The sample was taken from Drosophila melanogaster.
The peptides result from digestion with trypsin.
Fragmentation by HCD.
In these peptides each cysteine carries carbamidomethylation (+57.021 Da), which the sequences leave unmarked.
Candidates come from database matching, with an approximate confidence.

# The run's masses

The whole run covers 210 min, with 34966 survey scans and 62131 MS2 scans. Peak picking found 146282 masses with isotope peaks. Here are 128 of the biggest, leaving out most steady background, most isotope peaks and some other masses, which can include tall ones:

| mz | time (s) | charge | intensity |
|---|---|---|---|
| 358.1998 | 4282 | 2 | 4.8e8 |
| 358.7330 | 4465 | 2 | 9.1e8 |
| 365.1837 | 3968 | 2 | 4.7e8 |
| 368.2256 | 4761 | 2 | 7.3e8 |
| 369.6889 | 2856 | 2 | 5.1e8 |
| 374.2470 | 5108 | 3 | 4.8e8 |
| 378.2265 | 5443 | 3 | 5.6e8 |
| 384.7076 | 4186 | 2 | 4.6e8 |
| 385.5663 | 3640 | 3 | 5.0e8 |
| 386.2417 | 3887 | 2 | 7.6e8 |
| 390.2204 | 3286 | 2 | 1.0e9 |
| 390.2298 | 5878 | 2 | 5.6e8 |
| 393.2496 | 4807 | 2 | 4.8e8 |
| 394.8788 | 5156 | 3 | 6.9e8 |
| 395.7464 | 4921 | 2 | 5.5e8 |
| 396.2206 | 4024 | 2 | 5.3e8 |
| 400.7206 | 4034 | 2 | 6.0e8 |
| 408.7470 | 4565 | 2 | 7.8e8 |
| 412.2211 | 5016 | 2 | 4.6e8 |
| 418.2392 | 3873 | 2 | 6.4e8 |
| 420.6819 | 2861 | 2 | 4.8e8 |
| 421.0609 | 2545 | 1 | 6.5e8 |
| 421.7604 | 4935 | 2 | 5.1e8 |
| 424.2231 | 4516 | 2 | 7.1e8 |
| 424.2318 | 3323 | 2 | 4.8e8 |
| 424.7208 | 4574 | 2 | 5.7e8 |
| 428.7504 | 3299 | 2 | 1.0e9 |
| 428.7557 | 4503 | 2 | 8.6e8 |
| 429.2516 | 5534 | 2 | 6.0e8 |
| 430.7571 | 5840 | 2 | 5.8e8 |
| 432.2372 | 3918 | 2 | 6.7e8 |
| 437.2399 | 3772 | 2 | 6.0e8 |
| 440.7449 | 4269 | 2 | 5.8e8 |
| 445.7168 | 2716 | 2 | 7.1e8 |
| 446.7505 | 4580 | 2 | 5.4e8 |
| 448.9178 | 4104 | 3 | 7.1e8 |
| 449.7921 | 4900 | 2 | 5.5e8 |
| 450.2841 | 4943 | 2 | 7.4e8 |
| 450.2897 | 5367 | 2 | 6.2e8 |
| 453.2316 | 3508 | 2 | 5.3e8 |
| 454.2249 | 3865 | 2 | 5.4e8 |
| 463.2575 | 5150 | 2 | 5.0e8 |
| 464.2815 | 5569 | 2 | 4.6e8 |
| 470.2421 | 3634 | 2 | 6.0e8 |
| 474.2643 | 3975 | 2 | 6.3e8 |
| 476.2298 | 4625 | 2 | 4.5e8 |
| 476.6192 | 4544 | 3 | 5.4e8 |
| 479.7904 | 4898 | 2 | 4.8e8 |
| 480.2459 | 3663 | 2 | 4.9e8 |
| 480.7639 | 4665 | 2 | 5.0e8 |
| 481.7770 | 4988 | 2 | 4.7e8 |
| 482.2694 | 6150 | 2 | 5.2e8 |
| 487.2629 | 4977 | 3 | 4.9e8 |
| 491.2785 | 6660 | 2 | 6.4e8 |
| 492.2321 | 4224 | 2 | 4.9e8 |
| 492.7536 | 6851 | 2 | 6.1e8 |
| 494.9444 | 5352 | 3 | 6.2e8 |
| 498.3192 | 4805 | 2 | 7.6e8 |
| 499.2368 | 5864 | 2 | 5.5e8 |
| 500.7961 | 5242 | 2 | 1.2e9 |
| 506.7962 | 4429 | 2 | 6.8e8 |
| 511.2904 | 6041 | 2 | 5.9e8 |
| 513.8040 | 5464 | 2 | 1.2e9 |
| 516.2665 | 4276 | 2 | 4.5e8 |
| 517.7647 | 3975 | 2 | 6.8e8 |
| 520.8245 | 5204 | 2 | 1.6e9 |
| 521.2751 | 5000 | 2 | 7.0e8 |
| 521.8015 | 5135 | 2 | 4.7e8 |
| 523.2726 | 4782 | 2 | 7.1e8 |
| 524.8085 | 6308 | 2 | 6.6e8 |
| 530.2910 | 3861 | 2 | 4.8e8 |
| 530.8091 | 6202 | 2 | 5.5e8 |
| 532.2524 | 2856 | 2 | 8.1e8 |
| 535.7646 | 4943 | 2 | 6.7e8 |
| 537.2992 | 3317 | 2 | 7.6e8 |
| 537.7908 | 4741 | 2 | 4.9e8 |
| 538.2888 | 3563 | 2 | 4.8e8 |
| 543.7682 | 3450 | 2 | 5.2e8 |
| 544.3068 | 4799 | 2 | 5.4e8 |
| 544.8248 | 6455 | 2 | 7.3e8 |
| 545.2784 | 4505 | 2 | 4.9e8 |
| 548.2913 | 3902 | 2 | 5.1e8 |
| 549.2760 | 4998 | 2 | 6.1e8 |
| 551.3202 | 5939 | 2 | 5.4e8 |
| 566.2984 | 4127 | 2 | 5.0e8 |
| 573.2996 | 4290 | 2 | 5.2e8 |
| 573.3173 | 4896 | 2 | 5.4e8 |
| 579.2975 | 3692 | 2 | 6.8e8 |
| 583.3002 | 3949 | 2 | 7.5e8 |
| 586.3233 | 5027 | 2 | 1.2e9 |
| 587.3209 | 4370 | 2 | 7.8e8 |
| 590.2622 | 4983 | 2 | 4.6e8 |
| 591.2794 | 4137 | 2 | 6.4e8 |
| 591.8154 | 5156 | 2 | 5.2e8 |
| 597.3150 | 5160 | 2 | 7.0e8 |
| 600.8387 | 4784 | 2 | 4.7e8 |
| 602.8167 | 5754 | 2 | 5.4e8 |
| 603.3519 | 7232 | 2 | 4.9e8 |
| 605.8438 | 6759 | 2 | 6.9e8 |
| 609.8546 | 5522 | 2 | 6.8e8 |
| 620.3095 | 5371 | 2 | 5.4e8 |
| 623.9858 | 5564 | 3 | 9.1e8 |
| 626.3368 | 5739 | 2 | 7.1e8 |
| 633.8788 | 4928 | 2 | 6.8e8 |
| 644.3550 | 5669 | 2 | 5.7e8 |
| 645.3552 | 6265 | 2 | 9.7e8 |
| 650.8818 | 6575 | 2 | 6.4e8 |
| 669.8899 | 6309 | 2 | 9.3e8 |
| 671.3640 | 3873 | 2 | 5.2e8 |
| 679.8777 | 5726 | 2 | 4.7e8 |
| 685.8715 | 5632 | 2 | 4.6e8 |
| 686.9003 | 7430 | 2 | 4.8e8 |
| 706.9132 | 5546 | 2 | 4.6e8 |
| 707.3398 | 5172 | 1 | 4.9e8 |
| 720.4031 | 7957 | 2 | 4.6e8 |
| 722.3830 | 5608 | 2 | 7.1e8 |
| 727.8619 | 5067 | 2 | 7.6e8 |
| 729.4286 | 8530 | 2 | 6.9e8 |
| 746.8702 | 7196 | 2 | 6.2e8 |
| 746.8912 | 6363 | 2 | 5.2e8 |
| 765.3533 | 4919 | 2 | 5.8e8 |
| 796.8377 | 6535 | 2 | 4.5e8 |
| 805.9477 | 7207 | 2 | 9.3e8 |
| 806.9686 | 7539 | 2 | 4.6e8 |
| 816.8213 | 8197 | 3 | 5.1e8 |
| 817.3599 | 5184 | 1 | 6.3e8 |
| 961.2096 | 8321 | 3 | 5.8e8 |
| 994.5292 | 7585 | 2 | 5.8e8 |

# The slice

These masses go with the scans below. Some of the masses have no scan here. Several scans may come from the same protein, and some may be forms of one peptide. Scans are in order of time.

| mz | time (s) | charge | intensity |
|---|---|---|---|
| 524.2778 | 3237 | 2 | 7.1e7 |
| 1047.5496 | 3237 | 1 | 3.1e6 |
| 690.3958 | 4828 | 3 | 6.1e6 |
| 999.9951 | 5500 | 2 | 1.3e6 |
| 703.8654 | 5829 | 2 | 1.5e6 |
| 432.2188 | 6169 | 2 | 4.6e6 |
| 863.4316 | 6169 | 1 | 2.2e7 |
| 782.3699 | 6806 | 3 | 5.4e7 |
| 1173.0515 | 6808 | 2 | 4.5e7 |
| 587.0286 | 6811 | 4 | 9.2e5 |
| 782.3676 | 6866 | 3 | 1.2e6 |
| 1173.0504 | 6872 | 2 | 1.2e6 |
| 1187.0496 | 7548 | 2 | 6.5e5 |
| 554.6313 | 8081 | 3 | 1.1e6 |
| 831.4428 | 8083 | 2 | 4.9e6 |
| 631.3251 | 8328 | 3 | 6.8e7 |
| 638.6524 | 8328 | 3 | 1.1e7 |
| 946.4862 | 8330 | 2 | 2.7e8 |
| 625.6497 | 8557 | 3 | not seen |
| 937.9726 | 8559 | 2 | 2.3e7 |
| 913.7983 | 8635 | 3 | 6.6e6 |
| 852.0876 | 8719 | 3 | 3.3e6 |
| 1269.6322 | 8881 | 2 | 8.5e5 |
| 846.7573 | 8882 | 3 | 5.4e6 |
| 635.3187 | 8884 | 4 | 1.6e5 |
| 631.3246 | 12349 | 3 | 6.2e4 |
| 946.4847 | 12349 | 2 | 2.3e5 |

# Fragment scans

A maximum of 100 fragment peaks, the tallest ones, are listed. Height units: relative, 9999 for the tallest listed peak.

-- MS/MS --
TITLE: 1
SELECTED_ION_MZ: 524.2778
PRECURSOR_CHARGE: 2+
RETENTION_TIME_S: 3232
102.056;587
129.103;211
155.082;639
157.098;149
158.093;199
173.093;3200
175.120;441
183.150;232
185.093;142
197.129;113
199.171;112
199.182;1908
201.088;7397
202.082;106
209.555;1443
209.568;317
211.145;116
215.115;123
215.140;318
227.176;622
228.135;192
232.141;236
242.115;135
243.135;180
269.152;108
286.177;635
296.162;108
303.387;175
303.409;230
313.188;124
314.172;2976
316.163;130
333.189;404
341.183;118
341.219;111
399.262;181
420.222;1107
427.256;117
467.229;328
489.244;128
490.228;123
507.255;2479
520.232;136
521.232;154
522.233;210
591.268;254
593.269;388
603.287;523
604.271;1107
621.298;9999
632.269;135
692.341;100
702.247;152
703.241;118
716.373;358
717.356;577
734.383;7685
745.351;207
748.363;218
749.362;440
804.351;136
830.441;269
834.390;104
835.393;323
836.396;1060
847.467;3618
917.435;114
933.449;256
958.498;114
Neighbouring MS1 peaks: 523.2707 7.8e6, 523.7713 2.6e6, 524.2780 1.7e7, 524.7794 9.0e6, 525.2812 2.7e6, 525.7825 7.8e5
Fragment matches: 175.120 = y1; 232.141 = y2; 333.189 = y3; 420.222 = y4; 507.255 = y5; 621.298 = y6; 734.383 = y7; 847.467 = y8; 201.088 = b2; 314.172 = b3; 427.256 = b4; 158.093 = y1-17; 215.115 = y2-17; 316.163 = y3-17; 489.244 = y5-18; 490.228 = y5-17; 603.287 = y6-18; 604.271 = y6-17; 716.373 = y7-18; 717.356 = y7-17; 830.441 = y8-17; 958.498 = y9-18; 296.162 = b3-18; 173.093 = a2; 286.177 = a3; 399.262 = a4; 199.182 = II-28 internal; 202.082 = NS internal; 215.140 = EI-28 internal; 227.176 = II internal; 228.135 = IN internal; 243.135 = EI internal; 341.219 = IIN internal; 102.056 = immonium E
Best match: AEIINSSTGR
Reliability: 99%

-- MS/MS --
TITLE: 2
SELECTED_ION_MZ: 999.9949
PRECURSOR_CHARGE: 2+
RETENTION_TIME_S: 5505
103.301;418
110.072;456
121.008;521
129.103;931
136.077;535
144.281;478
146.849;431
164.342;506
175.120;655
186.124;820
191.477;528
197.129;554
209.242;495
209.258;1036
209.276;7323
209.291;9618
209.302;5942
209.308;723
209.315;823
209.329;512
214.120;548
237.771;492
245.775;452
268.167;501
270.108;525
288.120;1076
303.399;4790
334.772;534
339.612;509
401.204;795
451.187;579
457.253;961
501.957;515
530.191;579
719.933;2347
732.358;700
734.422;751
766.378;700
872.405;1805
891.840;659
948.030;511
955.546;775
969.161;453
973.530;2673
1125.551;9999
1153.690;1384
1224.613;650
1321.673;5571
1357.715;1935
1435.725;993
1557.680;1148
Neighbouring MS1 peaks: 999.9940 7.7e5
Fragment matches: 175.120 = y1; 457.253 = y4; 872.405 = y8; 1125.551 = y11; 1224.613 = y12; 1321.673 = y13; 1435.725 = y14; 288.120 = b3; 401.204 = b4; 270.108 = b3-18; 136.077 = immonium Y
Best match: ASEIYNPVPGVCPSAPANR
Reliability: 99%

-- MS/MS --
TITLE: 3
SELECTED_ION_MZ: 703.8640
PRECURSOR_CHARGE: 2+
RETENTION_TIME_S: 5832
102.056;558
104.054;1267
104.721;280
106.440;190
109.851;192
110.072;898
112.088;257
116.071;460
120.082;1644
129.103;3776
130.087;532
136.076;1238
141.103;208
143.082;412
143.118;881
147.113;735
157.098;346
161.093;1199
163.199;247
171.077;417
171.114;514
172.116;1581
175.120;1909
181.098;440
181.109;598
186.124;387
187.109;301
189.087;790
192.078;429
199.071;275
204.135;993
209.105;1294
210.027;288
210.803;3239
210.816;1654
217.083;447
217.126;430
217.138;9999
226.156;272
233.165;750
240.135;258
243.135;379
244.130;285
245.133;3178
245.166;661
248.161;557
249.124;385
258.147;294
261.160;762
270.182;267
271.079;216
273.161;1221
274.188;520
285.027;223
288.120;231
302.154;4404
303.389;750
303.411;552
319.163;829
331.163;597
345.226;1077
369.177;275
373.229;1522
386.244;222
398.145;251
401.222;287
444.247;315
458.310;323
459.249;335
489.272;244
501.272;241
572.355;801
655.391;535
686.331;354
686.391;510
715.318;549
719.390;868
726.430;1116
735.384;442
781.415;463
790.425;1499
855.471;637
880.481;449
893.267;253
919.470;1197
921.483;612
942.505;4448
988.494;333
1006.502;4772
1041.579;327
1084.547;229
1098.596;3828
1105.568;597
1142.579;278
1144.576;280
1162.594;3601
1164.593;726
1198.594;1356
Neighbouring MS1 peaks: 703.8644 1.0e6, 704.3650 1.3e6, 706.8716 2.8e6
Fragment matches: 175.120 = y1; 274.188 = y2; 345.226 = y3; 458.310 = y4; 572.355 = y5; 719.390 = y6; 790.425 = y7; 919.470 = y8; 1006.502 = y9; 1105.568 = y10; 1162.594 = y11; 245.133 = b2; 302.154 = b3; 401.222 = b4; 655.391 = y6-64; 726.430 = y7-64; 855.471 = y8-64; 942.505 = y9-64; 988.494 = y9-18; 1041.579 = y10-64; 1098.596 = y11-64; 1144.576 = y11-18; 217.138 = a2; 373.229 = a4; 244.130 = GVS internal; 270.182 = IGV internal; 288.120 = SEA internal; 102.056 = immonium E; 104.054 = immonium M; 112.088 = immonium R-17
Best match: MIGVSEAM(ox)NLAVR
Reliability: 99%

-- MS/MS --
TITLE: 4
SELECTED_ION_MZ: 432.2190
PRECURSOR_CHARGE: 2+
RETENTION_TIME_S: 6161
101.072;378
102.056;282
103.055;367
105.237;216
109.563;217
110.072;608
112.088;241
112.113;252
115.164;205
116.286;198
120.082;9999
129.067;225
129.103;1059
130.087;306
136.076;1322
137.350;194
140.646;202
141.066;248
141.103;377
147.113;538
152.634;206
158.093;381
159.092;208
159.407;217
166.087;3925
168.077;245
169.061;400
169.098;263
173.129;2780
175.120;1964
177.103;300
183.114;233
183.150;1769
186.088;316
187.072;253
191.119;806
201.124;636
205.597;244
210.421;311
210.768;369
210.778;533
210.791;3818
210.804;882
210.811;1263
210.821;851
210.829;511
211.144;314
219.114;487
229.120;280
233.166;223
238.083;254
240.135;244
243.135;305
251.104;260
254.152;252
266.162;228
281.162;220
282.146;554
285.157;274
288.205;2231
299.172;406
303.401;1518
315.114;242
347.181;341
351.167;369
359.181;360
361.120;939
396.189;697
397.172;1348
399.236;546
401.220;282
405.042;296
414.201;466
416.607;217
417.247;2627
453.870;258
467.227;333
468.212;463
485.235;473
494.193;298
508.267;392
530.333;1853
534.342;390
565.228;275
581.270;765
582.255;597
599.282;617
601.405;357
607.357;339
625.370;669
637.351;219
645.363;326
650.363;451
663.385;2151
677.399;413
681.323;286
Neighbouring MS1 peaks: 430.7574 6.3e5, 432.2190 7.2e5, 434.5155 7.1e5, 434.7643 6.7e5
Fragment matches: 166.087 = y1; 186.088 = b2; 299.172 = b3; 414.201 = b4; 485.235 = b5; 599.282 = b6; 168.077 = b2-18; 169.061 = b2-17; 281.162 = b3-18; 282.146 = b3-17; 396.189 = b4-18; 397.172 = b4-17; 467.227 = b5-18; 468.212 = b5-17; 581.270 = b6-18; 582.255 = b6-17; 681.323 = b7-17; 101.072 = a1; 158.093 = a2; 285.157 = ANV internal; 120.082 = immonium F
Best match: QGLDANVF
Reliability: 99%

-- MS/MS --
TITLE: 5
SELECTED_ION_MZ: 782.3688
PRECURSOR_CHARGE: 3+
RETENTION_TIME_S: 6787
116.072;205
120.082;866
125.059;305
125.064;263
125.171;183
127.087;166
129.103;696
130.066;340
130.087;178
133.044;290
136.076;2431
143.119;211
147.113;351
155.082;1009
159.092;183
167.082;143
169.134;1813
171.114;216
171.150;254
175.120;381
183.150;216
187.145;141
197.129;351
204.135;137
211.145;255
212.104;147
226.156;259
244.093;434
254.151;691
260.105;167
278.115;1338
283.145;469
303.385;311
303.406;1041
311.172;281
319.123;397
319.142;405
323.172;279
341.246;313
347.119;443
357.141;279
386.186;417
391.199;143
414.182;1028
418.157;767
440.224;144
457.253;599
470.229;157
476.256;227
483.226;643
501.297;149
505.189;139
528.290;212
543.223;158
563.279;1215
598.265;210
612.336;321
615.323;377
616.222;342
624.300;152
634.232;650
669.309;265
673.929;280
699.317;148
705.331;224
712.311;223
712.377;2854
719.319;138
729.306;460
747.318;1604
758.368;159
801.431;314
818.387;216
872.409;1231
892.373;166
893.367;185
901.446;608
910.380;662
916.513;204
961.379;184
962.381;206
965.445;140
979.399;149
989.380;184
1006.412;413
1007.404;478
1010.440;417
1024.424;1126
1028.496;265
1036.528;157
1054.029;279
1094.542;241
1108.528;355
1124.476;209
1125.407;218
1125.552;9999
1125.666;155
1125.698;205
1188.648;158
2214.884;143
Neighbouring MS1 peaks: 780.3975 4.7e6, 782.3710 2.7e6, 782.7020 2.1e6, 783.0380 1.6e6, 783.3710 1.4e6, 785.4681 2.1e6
Against scan 2, this peptide measures about 346.11 Da heavier. Shared peaks include that scan's y1, y4, y8 and y11. Moved by the same mass: that scan's b3 to 634.232 (b5 here), b4 to 747.318 (b6 here).
Fragment matches: 175.120 = y1; 457.253 = y4; 528.290 = y5; 615.323 = y6; 712.377 = y7; 872.409 = y8; 1028.496 = y10; 1125.552 = y11; 563.279 = y11(2+); 347.119 = b2; 418.157 = b3; 505.189 = b4; 634.232 = b5; 747.318 = b6; 910.380 = b7; 1024.424 = b8; 440.224 = y4-17; 1108.528 = y11-17; 616.222 = b5-18; 729.306 = b6-18; 892.373 = b7-18; 1006.412 = b8-18; 1007.404 = b8-17; 133.044 = a1; 319.123 = a2; 719.319 = a6; 127.087 = PG-28 internal; 155.082 = PG internal; 169.134 = PV-28 internal; 197.129 = PV internal; 212.104 = NP internal; 254.151 = VPG internal; 278.115 = YN internal; 311.172 = NPV internal; 391.199 = IYN internal; 414.182 = PGVC internal; 598.265 = PGVCPS internal; 136.076 = immonium Y; 159.092 = immonium W
Best match: CWASEIYNPVPGVCPSAPANR
Reliability: 99%

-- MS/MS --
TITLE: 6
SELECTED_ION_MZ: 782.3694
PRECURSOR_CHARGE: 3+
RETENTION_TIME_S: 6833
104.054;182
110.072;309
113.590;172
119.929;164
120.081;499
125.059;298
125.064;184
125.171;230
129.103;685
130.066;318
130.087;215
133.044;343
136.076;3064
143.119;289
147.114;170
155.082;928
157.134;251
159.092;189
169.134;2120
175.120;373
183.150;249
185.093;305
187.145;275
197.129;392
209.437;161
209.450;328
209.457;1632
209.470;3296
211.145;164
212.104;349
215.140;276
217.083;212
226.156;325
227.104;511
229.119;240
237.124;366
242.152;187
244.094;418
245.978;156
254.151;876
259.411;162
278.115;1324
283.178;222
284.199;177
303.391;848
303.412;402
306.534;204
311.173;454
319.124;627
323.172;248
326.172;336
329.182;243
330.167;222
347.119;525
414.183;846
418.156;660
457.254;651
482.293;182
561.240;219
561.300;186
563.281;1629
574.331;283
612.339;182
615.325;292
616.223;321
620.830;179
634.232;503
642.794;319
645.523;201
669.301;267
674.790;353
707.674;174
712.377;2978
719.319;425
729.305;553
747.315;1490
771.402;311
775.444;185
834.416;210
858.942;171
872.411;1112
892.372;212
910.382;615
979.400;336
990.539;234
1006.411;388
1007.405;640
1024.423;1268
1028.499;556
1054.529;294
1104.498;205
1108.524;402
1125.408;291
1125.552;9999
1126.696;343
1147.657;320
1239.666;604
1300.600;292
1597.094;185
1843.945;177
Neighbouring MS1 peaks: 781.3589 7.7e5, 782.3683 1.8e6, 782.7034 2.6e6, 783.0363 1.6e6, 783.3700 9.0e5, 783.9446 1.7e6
Same precursor as scan 5. The peaks in common include that scan's y1, y4, y6, y7, y8, y10, y11 and y11(2+).
Fragment matches: 175.120 = y1; 457.254 = y4; 615.325 = y6; 712.377 = y7; 872.411 = y8; 1028.499 = y10; 1125.552 = y11; 563.281 = y11(2+); 347.119 = b2; 418.156 = b3; 634.232 = b5; 747.315 = b6; 910.382 = b7; 1024.423 = b8; 1108.524 = y11-17; 616.223 = b5-18; 729.305 = b6-18; 892.372 = b7-18; 1006.411 = b8-18; 1007.405 = b8-17; 133.044 = a1; 319.124 = a2; 719.319 = a6; 155.082 = PG internal; 169.134 = PV-28 internal; 185.093 = PS internal; 197.129 = PV internal; 212.104 = NP internal; 217.083 = SE internal; 254.151 = VPG internal; 278.115 = YN internal; 311.173 = NPV internal; 330.167 = SEI internal; 414.183 = PGVC internal; 136.076 = immonium Y; 159.092 = immonium W
Best match: CWASEIYNPVPGVCPSAPANR
Reliability: 99%

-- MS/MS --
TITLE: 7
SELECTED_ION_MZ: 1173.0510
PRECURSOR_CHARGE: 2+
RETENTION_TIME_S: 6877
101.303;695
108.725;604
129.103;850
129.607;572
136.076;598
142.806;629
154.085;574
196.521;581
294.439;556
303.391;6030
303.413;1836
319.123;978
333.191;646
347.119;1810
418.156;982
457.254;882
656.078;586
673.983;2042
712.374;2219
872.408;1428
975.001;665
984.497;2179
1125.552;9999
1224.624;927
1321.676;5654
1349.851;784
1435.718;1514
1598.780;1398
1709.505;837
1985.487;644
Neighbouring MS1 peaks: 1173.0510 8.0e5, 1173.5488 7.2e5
Same neutral mass as scan 6, in a different charge state. Recurring here: that scan's b2, b3, y4, y7, y8 and y11.
Fragment matches: 457.254 = y4; 712.374 = y7; 872.408 = y8; 1125.552 = y11; 1224.624 = y12; 1321.676 = y13; 1435.718 = y14; 1598.780 = y15; 347.119 = b2; 418.156 = b3; 319.123 = a2; 136.076 = immonium Y
Best match: CWASEIYNPVPGVCPSAPANR
Reliability: 99%

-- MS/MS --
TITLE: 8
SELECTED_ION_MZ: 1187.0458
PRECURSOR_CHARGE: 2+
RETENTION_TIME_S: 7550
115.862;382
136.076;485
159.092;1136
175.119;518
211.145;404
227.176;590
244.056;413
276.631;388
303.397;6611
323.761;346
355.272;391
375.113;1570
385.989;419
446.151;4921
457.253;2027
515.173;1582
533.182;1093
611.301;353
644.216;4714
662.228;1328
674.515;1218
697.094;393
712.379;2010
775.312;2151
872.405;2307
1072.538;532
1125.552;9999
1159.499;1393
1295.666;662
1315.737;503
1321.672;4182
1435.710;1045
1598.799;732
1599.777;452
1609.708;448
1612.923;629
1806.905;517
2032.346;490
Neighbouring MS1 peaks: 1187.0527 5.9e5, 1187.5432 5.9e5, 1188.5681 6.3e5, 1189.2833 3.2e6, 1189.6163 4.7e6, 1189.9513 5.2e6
Against scan 7, the neutral mass is about 27.99 Da heavier. The peaks in common include scan 7's y4, y7, y8, y11, y13, y14 and y15. Shifted by that mass: scan 7's b2 to 375.113, b3 to 446.151.
Fragment matches: 175.119 = y1; 457.253 = y4; 712.379 = y7; 872.405 = y8; 1125.552 = y11; 1321.672 = y13; 1435.710 = y14; 1598.799 = y15; 375.113 = b2; 446.151 = b3; 533.182 = b4; 662.228 = b5; 775.312 = b6; 515.173 = b4-18; 644.216 = b5-18; 136.076 = immonium Y; 159.092 = immonium W
Best match: (fo)-CWASEIYNPVPGVCPSAPANR
Reliability: 90%

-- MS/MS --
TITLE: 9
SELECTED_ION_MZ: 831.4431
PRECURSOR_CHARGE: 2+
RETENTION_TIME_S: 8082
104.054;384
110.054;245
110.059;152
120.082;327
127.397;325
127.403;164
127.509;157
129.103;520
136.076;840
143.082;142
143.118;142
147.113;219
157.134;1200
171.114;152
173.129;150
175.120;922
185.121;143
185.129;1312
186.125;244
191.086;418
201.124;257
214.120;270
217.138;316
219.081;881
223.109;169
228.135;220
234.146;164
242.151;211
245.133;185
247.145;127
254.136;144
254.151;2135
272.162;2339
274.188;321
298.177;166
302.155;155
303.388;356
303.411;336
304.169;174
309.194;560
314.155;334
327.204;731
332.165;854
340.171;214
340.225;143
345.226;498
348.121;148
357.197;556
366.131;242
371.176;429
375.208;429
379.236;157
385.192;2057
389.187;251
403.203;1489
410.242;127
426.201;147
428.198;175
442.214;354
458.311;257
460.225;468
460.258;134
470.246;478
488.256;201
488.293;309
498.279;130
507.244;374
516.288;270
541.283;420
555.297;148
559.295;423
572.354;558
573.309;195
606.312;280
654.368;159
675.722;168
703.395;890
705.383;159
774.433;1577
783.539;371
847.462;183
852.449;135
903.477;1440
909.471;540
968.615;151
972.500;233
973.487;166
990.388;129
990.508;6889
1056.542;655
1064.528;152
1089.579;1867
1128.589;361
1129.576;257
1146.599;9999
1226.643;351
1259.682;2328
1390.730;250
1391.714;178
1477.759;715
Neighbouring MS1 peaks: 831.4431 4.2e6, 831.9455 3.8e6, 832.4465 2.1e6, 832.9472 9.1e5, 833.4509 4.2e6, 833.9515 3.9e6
Compared with scan 3, the neutral mass is about 255.16 Da heavier. The peaks in common include scan 3's y1, y2, y3, y4 and y5.
Fragment matches: 175.120 = y1; 274.188 = y2; 345.226 = y3; 458.311 = y4; 572.354 = y5; 703.395 = y6; 774.433 = y7; 903.477 = y8; 990.508 = y9; 1089.579 = y10; 1146.599 = y11; 1259.682 = y12; 1390.730 = y13; 1477.759 = y14; 185.129 = b2; 272.162 = b3; 403.203 = b4; 516.288 = b5; 573.309 = b6; 972.500 = y9-18; 973.487 = y9-17; 1128.589 = y11-18; 1129.576 = y11-17; 254.151 = b3-18; 385.192 = b4-18; 498.279 = b5-18; 555.297 = b6-18; 654.368 = b7-18; 157.134 = a2; 375.208 = a4; 488.293 = a5; 143.118 = IG-28 internal; 171.114 = IG internal; 173.129 = IS-28 internal; 191.086 = SM-28 internal; 201.124 = IS internal; 217.138 = MI-28 internal; 219.081 = SM internal; 228.135 = NL internal; 245.133 = MI internal; 302.155 = MIG internal; 314.155 = ISM-18 internal; 332.165 = ISM internal; 389.187 = SMIG internal; 104.054 = immonium M
Best match: AISMIGVSEAMNLAVR
Reliability: 99%

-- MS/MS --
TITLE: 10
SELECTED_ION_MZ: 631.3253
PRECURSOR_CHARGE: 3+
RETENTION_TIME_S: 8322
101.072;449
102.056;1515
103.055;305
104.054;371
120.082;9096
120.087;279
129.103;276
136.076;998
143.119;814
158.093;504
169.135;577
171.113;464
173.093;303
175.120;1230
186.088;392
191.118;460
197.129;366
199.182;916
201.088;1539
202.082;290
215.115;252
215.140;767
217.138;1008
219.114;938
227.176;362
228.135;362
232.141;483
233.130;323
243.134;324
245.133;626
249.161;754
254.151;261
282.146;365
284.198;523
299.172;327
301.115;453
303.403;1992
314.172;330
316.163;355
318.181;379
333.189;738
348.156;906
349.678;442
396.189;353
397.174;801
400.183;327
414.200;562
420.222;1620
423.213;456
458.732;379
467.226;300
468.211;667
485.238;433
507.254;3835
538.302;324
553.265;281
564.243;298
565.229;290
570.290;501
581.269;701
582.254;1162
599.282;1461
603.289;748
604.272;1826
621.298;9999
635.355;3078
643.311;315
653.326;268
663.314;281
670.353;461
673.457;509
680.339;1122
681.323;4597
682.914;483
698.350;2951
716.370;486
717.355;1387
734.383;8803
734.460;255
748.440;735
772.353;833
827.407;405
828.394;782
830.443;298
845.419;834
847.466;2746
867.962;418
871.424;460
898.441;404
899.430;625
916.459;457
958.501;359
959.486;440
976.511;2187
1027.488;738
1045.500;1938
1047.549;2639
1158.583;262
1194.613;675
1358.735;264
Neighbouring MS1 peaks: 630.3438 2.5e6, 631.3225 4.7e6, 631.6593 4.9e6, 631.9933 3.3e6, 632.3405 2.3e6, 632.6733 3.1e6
Relative to scan 1, the neutral mass is about 844.41 Da heavier. The peaks in common include that scan's y1, y2, y3, y4, y5, y6, y7 and y8. Moved by the same mass: scan 1's b2 to 1045.500 (b10 here), b3 to 1158.583 (b11 here).
Fragment matches: 175.120 = y1; 232.141 = y2; 333.189 = y3; 420.222 = y4; 507.254 = y5; 621.298 = y6; 734.383 = y7; 847.466 = y8; 976.511 = y9; 1047.549 = y10; 1194.613 = y11; 186.088 = b2; 299.172 = b3; 414.200 = b4; 485.238 = b5; 599.282 = b6; 698.350 = b7; 845.419 = b8; 916.459 = b9; 1045.500 = b10; 1158.583 = b11; 215.115 = y2-17; 316.163 = y3-17; 603.289 = y6-18; 604.272 = y6-17; 716.370 = y7-18; 717.355 = y7-17; 830.443 = y8-17; 958.501 = y9-18; 959.486 = y9-17; 282.146 = b3-17; 396.189 = b4-18; 397.174 = b4-17; 467.226 = b5-18; 468.211 = b5-17; 581.269 = b6-18; 582.254 = b6-17; 680.339 = b7-18; 681.323 = b7-17; 827.407 = b8-18; 828.394 = b8-17; 898.441 = b9-18; 899.430 = b9-17; 1027.488 = b10-18; 101.072 = a1; 158.093 = a2; 670.353 = a7; 143.119 = GL-28 internal; 171.113 = GL internal; 173.093 = AE-28 internal; 191.118 = FA-28 internal; 199.182 = II-28 internal; 201.088 = AE internal; 202.082 = NS internal; 215.140 = EI-28 internal; 219.114 = FA internal; 227.176 = II internal; 228.135 = IN internal; 243.134 = EI internal; 301.115 = DAN internal; 314.172 = AEI internal; 318.181 = VFA internal; 348.156 = FAE internal; 400.183 = DANV internal; 102.056 = immonium E; 120.082 = immonium F
Best match: QGLDANVFAEIINSSTGR
Reliability: 99%

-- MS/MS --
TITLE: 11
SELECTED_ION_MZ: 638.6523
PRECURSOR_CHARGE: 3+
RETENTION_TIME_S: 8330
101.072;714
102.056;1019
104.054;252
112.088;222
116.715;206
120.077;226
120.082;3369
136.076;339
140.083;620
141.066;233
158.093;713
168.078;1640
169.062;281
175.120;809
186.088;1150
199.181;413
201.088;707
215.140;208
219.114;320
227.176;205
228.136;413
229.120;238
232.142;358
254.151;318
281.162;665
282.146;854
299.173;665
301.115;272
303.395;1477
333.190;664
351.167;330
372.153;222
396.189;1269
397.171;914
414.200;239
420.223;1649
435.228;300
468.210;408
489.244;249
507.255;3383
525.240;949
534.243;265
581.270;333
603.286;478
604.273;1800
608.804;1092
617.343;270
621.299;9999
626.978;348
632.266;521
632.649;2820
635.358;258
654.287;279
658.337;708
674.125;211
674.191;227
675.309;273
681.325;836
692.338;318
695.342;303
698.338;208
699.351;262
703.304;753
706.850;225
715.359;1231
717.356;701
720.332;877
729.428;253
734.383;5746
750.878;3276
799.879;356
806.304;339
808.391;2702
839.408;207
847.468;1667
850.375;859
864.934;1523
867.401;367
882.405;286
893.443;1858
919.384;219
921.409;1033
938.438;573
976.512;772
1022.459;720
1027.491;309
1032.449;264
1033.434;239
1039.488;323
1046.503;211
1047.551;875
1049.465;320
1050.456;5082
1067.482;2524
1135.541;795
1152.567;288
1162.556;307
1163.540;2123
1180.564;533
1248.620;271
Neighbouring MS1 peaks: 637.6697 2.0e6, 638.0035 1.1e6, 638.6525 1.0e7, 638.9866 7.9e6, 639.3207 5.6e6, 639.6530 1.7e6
Fragment matches: no ion series assigned
Best match: not identified

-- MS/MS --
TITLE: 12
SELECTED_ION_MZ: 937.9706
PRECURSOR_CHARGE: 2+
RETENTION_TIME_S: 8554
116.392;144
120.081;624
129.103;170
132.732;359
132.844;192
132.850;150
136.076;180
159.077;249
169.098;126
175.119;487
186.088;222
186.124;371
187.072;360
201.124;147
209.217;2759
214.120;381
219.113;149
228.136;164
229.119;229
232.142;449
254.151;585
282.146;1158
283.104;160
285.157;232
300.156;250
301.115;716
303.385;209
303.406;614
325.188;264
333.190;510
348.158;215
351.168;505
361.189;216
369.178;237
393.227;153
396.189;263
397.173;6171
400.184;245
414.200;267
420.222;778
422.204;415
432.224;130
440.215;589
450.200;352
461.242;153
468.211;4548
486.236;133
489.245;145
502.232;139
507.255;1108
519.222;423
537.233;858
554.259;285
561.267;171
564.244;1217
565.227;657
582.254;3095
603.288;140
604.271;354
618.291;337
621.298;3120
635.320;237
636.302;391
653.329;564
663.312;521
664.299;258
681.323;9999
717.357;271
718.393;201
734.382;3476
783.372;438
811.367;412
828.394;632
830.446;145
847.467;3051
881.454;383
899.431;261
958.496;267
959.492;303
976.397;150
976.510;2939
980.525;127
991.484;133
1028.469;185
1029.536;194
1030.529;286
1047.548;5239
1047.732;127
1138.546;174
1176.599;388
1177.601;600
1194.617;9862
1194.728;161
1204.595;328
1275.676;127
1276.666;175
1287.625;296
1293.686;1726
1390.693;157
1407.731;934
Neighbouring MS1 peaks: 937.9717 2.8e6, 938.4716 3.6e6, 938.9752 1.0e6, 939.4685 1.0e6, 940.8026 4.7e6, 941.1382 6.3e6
Relative to scan 10, the neutral mass is about 17.03 Da lighter. The peaks in common include scan 10's y4, y5, y6, y7, y8, y9, y10 and y11. Shifted by that mass: that scan's b3 to 282.146, b4 to 397.173, b5 to 468.211, b6 to 582.254, b7 to 681.323.
Fragment matches: 175.119 = y1; 232.142 = y2; 333.190 = y3; 420.222 = y4; 507.255 = y5; 621.298 = y6; 734.382 = y7; 847.467 = y8; 976.510 = y9; 1047.548 = y10; 1194.617 = y11; 1293.686 = y12; 1407.731 = y13; 282.146 = b3; 397.173 = b4; 468.211 = b5; 582.254 = b6; 681.323 = b7; 828.394 = b8; 899.431 = b9; 1028.469 = b10; 489.245 = y5-18; 603.288 = y6-18; 604.271 = y6-17; 717.357 = y7-17; 830.446 = y8-17; 958.496 = y9-18; 959.492 = y9-17; 1029.536 = y10-18; 1030.529 = y10-17; 1176.599 = y11-18; 1177.601 = y11-17; 1275.676 = y12-18; 1276.666 = y12-17; 1390.693 = y13-17; 450.200 = b5-18; 564.244 = b6-18; 565.227 = b6-17; 663.312 = b7-18; 664.299 = b7-17; 811.367 = b8-17; 254.151 = a3; 369.178 = a4; 440.215 = a5; 554.259 = a6; 653.329 = a7; 159.077 = TG internal; 186.088 = AN internal; 186.124 = NV-28 internal; 187.072 = DA internal; 201.124 = LD-28 internal; 214.120 = NV internal; 219.113 = FA internal; 228.136 = IN internal; 229.119 = LD internal; 285.157 = ANV internal; 300.156 = LDA internal; 301.115 = DAN internal; 348.158 = FAE internal; 361.189 = NVF internal; 400.184 = DANV internal; 414.200 = LDAN internal; 432.224 = ANVF internal; 461.242 = FAEI internal; 120.081 = immonium F
Best match: (pyro)-QGLDANVFAEIINSSTGR
Reliability: 99%

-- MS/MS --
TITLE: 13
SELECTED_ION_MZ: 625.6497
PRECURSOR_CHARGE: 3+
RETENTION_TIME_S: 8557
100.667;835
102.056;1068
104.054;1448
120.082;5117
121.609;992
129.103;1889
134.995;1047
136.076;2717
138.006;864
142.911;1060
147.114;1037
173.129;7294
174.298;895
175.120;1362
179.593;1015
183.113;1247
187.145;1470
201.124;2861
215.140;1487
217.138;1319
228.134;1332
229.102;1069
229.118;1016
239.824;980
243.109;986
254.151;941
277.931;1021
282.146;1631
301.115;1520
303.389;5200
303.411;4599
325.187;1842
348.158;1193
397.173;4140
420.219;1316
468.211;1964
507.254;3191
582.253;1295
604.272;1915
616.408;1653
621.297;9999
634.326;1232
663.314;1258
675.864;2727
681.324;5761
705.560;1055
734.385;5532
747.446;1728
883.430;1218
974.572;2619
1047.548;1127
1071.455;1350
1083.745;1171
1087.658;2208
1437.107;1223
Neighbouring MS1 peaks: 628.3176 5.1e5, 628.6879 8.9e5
Same neutral mass as scan 12, in a different charge state and at about the same time. Shared peaks include that scan's b6, b7, y1, y4, y5, y6, y7 and y10.
Fragment matches: 175.120 = y1; 420.219 = y4; 507.254 = y5; 621.297 = y6; 734.385 = y7; 1047.548 = y10; 282.146 = b3; 397.173 = b4; 468.211 = b5; 582.253 = b6; 681.324 = b7; 604.272 = y6-17; 663.314 = b7-18; 254.151 = a3; 228.134 = IN internal; 229.118 = LD internal; 301.115 = DAN internal; 348.158 = FAE internal; 102.056 = immonium E; 120.082 = immonium F
Best match: (pyro)-QGLDANVFAEIINSSTGR
Reliability: 99%
Probable co-eluting peptide: SLTLNQMINIMLDLKK (3+), giving 147.114 = y1; 201.124 = b2; 616.408 = y5; 747.446 = y6; 974.572 = y8; 1087.658 = y9

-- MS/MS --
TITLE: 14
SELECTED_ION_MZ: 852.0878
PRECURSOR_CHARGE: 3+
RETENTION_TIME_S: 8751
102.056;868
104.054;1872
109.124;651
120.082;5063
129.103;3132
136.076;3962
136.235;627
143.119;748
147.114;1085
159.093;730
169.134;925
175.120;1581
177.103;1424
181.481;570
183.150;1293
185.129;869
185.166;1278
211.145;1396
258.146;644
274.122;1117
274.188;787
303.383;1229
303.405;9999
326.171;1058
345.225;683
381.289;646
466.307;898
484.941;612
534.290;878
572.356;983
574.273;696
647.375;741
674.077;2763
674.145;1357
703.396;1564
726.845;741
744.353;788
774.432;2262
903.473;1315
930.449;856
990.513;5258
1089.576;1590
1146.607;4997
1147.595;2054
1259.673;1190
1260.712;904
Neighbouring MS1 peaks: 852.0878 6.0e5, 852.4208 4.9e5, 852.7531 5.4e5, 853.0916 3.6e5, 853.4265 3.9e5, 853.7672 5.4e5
Fragment matches: 175.120 = y1; 274.188 = y2; 345.225 = y3; 572.356 = y5; 703.396 = y6; 774.432 = y7; 903.473 = y8; 990.513 = y9; 1089.576 = y10; 1146.607 = y11; 1259.673 = y12; 274.122 = b2; 102.056 = immonium E; 104.054 = immonium M
Best match: LCNNM(ox)MLAISMIGVSEAMNLAVR
Reliability: 35%
Runners-up: LCNNMM(ox)LAISMIGVSEAMNLAVR - 35%; LCNNMMLAISM(ox)IGVSEAMNLAVR - 30%
The peaks do not settle the modification site.

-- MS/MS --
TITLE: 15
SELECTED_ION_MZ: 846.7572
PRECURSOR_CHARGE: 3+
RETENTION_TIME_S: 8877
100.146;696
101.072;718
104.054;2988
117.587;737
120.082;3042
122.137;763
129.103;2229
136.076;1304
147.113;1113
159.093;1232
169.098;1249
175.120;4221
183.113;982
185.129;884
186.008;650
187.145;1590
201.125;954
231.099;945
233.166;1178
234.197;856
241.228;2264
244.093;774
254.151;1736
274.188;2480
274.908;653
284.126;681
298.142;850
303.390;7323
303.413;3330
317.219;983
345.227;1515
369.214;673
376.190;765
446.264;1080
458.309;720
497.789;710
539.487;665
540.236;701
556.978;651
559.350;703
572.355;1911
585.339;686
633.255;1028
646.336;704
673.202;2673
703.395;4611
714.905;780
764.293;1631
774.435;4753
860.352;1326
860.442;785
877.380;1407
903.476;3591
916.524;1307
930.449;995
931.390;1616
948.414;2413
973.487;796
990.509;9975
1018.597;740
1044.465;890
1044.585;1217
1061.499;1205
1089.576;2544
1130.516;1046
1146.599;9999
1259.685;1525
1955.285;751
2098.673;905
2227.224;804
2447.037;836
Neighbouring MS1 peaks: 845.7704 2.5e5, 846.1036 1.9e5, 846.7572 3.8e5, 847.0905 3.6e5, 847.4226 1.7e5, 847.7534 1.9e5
Against scan 9, this peptide measures about 876.38 Da heavier. Shared peaks include that scan's y5, y6, y7, y8, y9, y10, y11 and y12. Shifted by that mass: that scan's b2 to 1061.499 (b9 here).
Fragment matches: 175.120 = y1; 274.188 = y2; 345.227 = y3; 458.309 = y4; 572.355 = y5; 703.395 = y6; 774.435 = y7; 903.476 = y8; 990.509 = y9; 1089.576 = y10; 1146.599 = y11; 1259.685 = y12; 633.255 = b5; 764.293 = b6; 877.380 = b7; 948.414 = b8; 1061.499 = b9; 973.487 = y9-17; 860.352 = b7-17; 931.390 = b8-17; 1044.465 = b9-17; 1130.516 = b10-18; 183.113 = IS-18 internal; 185.129 = LA internal; 201.125 = IS internal; 104.054 = immonium M
Best match: LCNNMMLAISMIGVSEAMNLAVR
Reliability: 99%

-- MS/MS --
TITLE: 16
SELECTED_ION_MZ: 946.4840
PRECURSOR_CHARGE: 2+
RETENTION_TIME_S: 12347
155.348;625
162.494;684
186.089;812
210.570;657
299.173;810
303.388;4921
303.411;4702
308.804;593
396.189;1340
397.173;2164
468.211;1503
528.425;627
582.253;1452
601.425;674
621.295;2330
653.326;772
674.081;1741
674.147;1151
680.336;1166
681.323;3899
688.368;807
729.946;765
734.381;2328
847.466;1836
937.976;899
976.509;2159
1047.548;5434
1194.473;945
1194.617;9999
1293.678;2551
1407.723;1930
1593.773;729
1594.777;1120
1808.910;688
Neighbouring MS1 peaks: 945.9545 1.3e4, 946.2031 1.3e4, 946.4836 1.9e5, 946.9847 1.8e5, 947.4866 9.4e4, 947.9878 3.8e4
The same neutral mass as scan 10, at another charge, but 67 min later. Recurring here: that scan's b2, b3, y6, y7, y8, y9, y10 and y11.
Fragment matches: 621.295 = y6; 734.381 = y7; 847.466 = y8; 976.509 = y9; 1047.548 = y10; 1194.617 = y11; 1293.678 = y12; 1407.723 = y13; 1593.773 = y15; 186.089 = b2; 299.173 = b3; 396.189 = b4-18; 397.173 = b4-17; 468.211 = b5-17; 582.253 = b6-17; 680.336 = b7-18; 681.323 = b7-17; 937.976 = p-17(2+); 1594.777 = y15 13C
Best match: QGLDANVFAEIINSSTGR
Reliability: 99%

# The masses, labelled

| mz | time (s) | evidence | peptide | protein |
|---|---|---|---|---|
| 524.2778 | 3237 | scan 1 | AEIINSSTGR | Hibadh |
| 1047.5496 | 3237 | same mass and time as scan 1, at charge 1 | AEIINSSTGR | Hibadh |
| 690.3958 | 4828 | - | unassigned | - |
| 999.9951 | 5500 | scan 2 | ASEIYNPVPGVCPSAPANR | Hibadh |
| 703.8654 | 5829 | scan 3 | MIGVSEAM(ox)NLAVR | Hibadh |
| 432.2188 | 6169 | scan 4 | QGLDANVF | Hibadh |
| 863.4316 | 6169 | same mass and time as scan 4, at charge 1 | QGLDANVF | Hibadh |
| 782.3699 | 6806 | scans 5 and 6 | CWASEIYNPVPGVCPSAPANR | Hibadh |
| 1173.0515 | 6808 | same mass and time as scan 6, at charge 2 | CWASEIYNPVPGVCPSAPANR | Hibadh |
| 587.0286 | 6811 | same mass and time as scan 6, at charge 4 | CWASEIYNPVPGVCPSAPANR | Hibadh |
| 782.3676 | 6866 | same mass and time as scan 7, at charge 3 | CWASEIYNPVPGVCPSAPANR | Hibadh |
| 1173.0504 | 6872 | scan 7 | CWASEIYNPVPGVCPSAPANR | Hibadh |
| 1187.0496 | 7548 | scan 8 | (fo)-CWASEIYNPVPGVCPSAPANR | Hibadh |
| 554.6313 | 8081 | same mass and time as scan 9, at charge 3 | AISMIGVSEAMNLAVR | Hibadh |
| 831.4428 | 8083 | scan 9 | AISMIGVSEAMNLAVR | Hibadh |
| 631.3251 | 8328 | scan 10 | QGLDANVFAEIINSSTGR | Hibadh |
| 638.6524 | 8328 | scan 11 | unassigned | - |
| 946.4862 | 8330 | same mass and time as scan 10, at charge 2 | QGLDANVFAEIINSSTGR | Hibadh |
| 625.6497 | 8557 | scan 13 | (pyro)-QGLDANVFAEIINSSTGR | Hibadh |
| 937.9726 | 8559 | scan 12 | (pyro)-QGLDANVFAEIINSSTGR | Hibadh |
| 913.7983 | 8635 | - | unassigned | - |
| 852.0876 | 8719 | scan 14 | LCNNM(ox)MLAISMIGVSEAMNLAVR (site uncertain) | Hibadh |
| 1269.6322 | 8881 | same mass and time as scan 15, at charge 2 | LCNNMMLAISMIGVSEAMNLAVR | Hibadh |
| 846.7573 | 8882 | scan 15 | LCNNMMLAISMIGVSEAMNLAVR | Hibadh |
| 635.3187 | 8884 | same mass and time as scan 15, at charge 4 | LCNNMMLAISMIGVSEAMNLAVR | Hibadh |
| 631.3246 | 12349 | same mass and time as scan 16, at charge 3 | QGLDANVFAEIINSSTGR | Hibadh |
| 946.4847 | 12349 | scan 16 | QGLDANVFAEIINSSTGR | Hibadh |

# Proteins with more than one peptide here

- Scans 1, 2, 3, 4, 5, 6, 7, 8, 9, 10, 12, 13, 14, 15 and 16: 8 peptides of 3-hydroxyisobutyrate dehydrogenase, mitochondrial (Hibadh, Q9V8M5). These scans cover residues 197-258 of its 324 residues.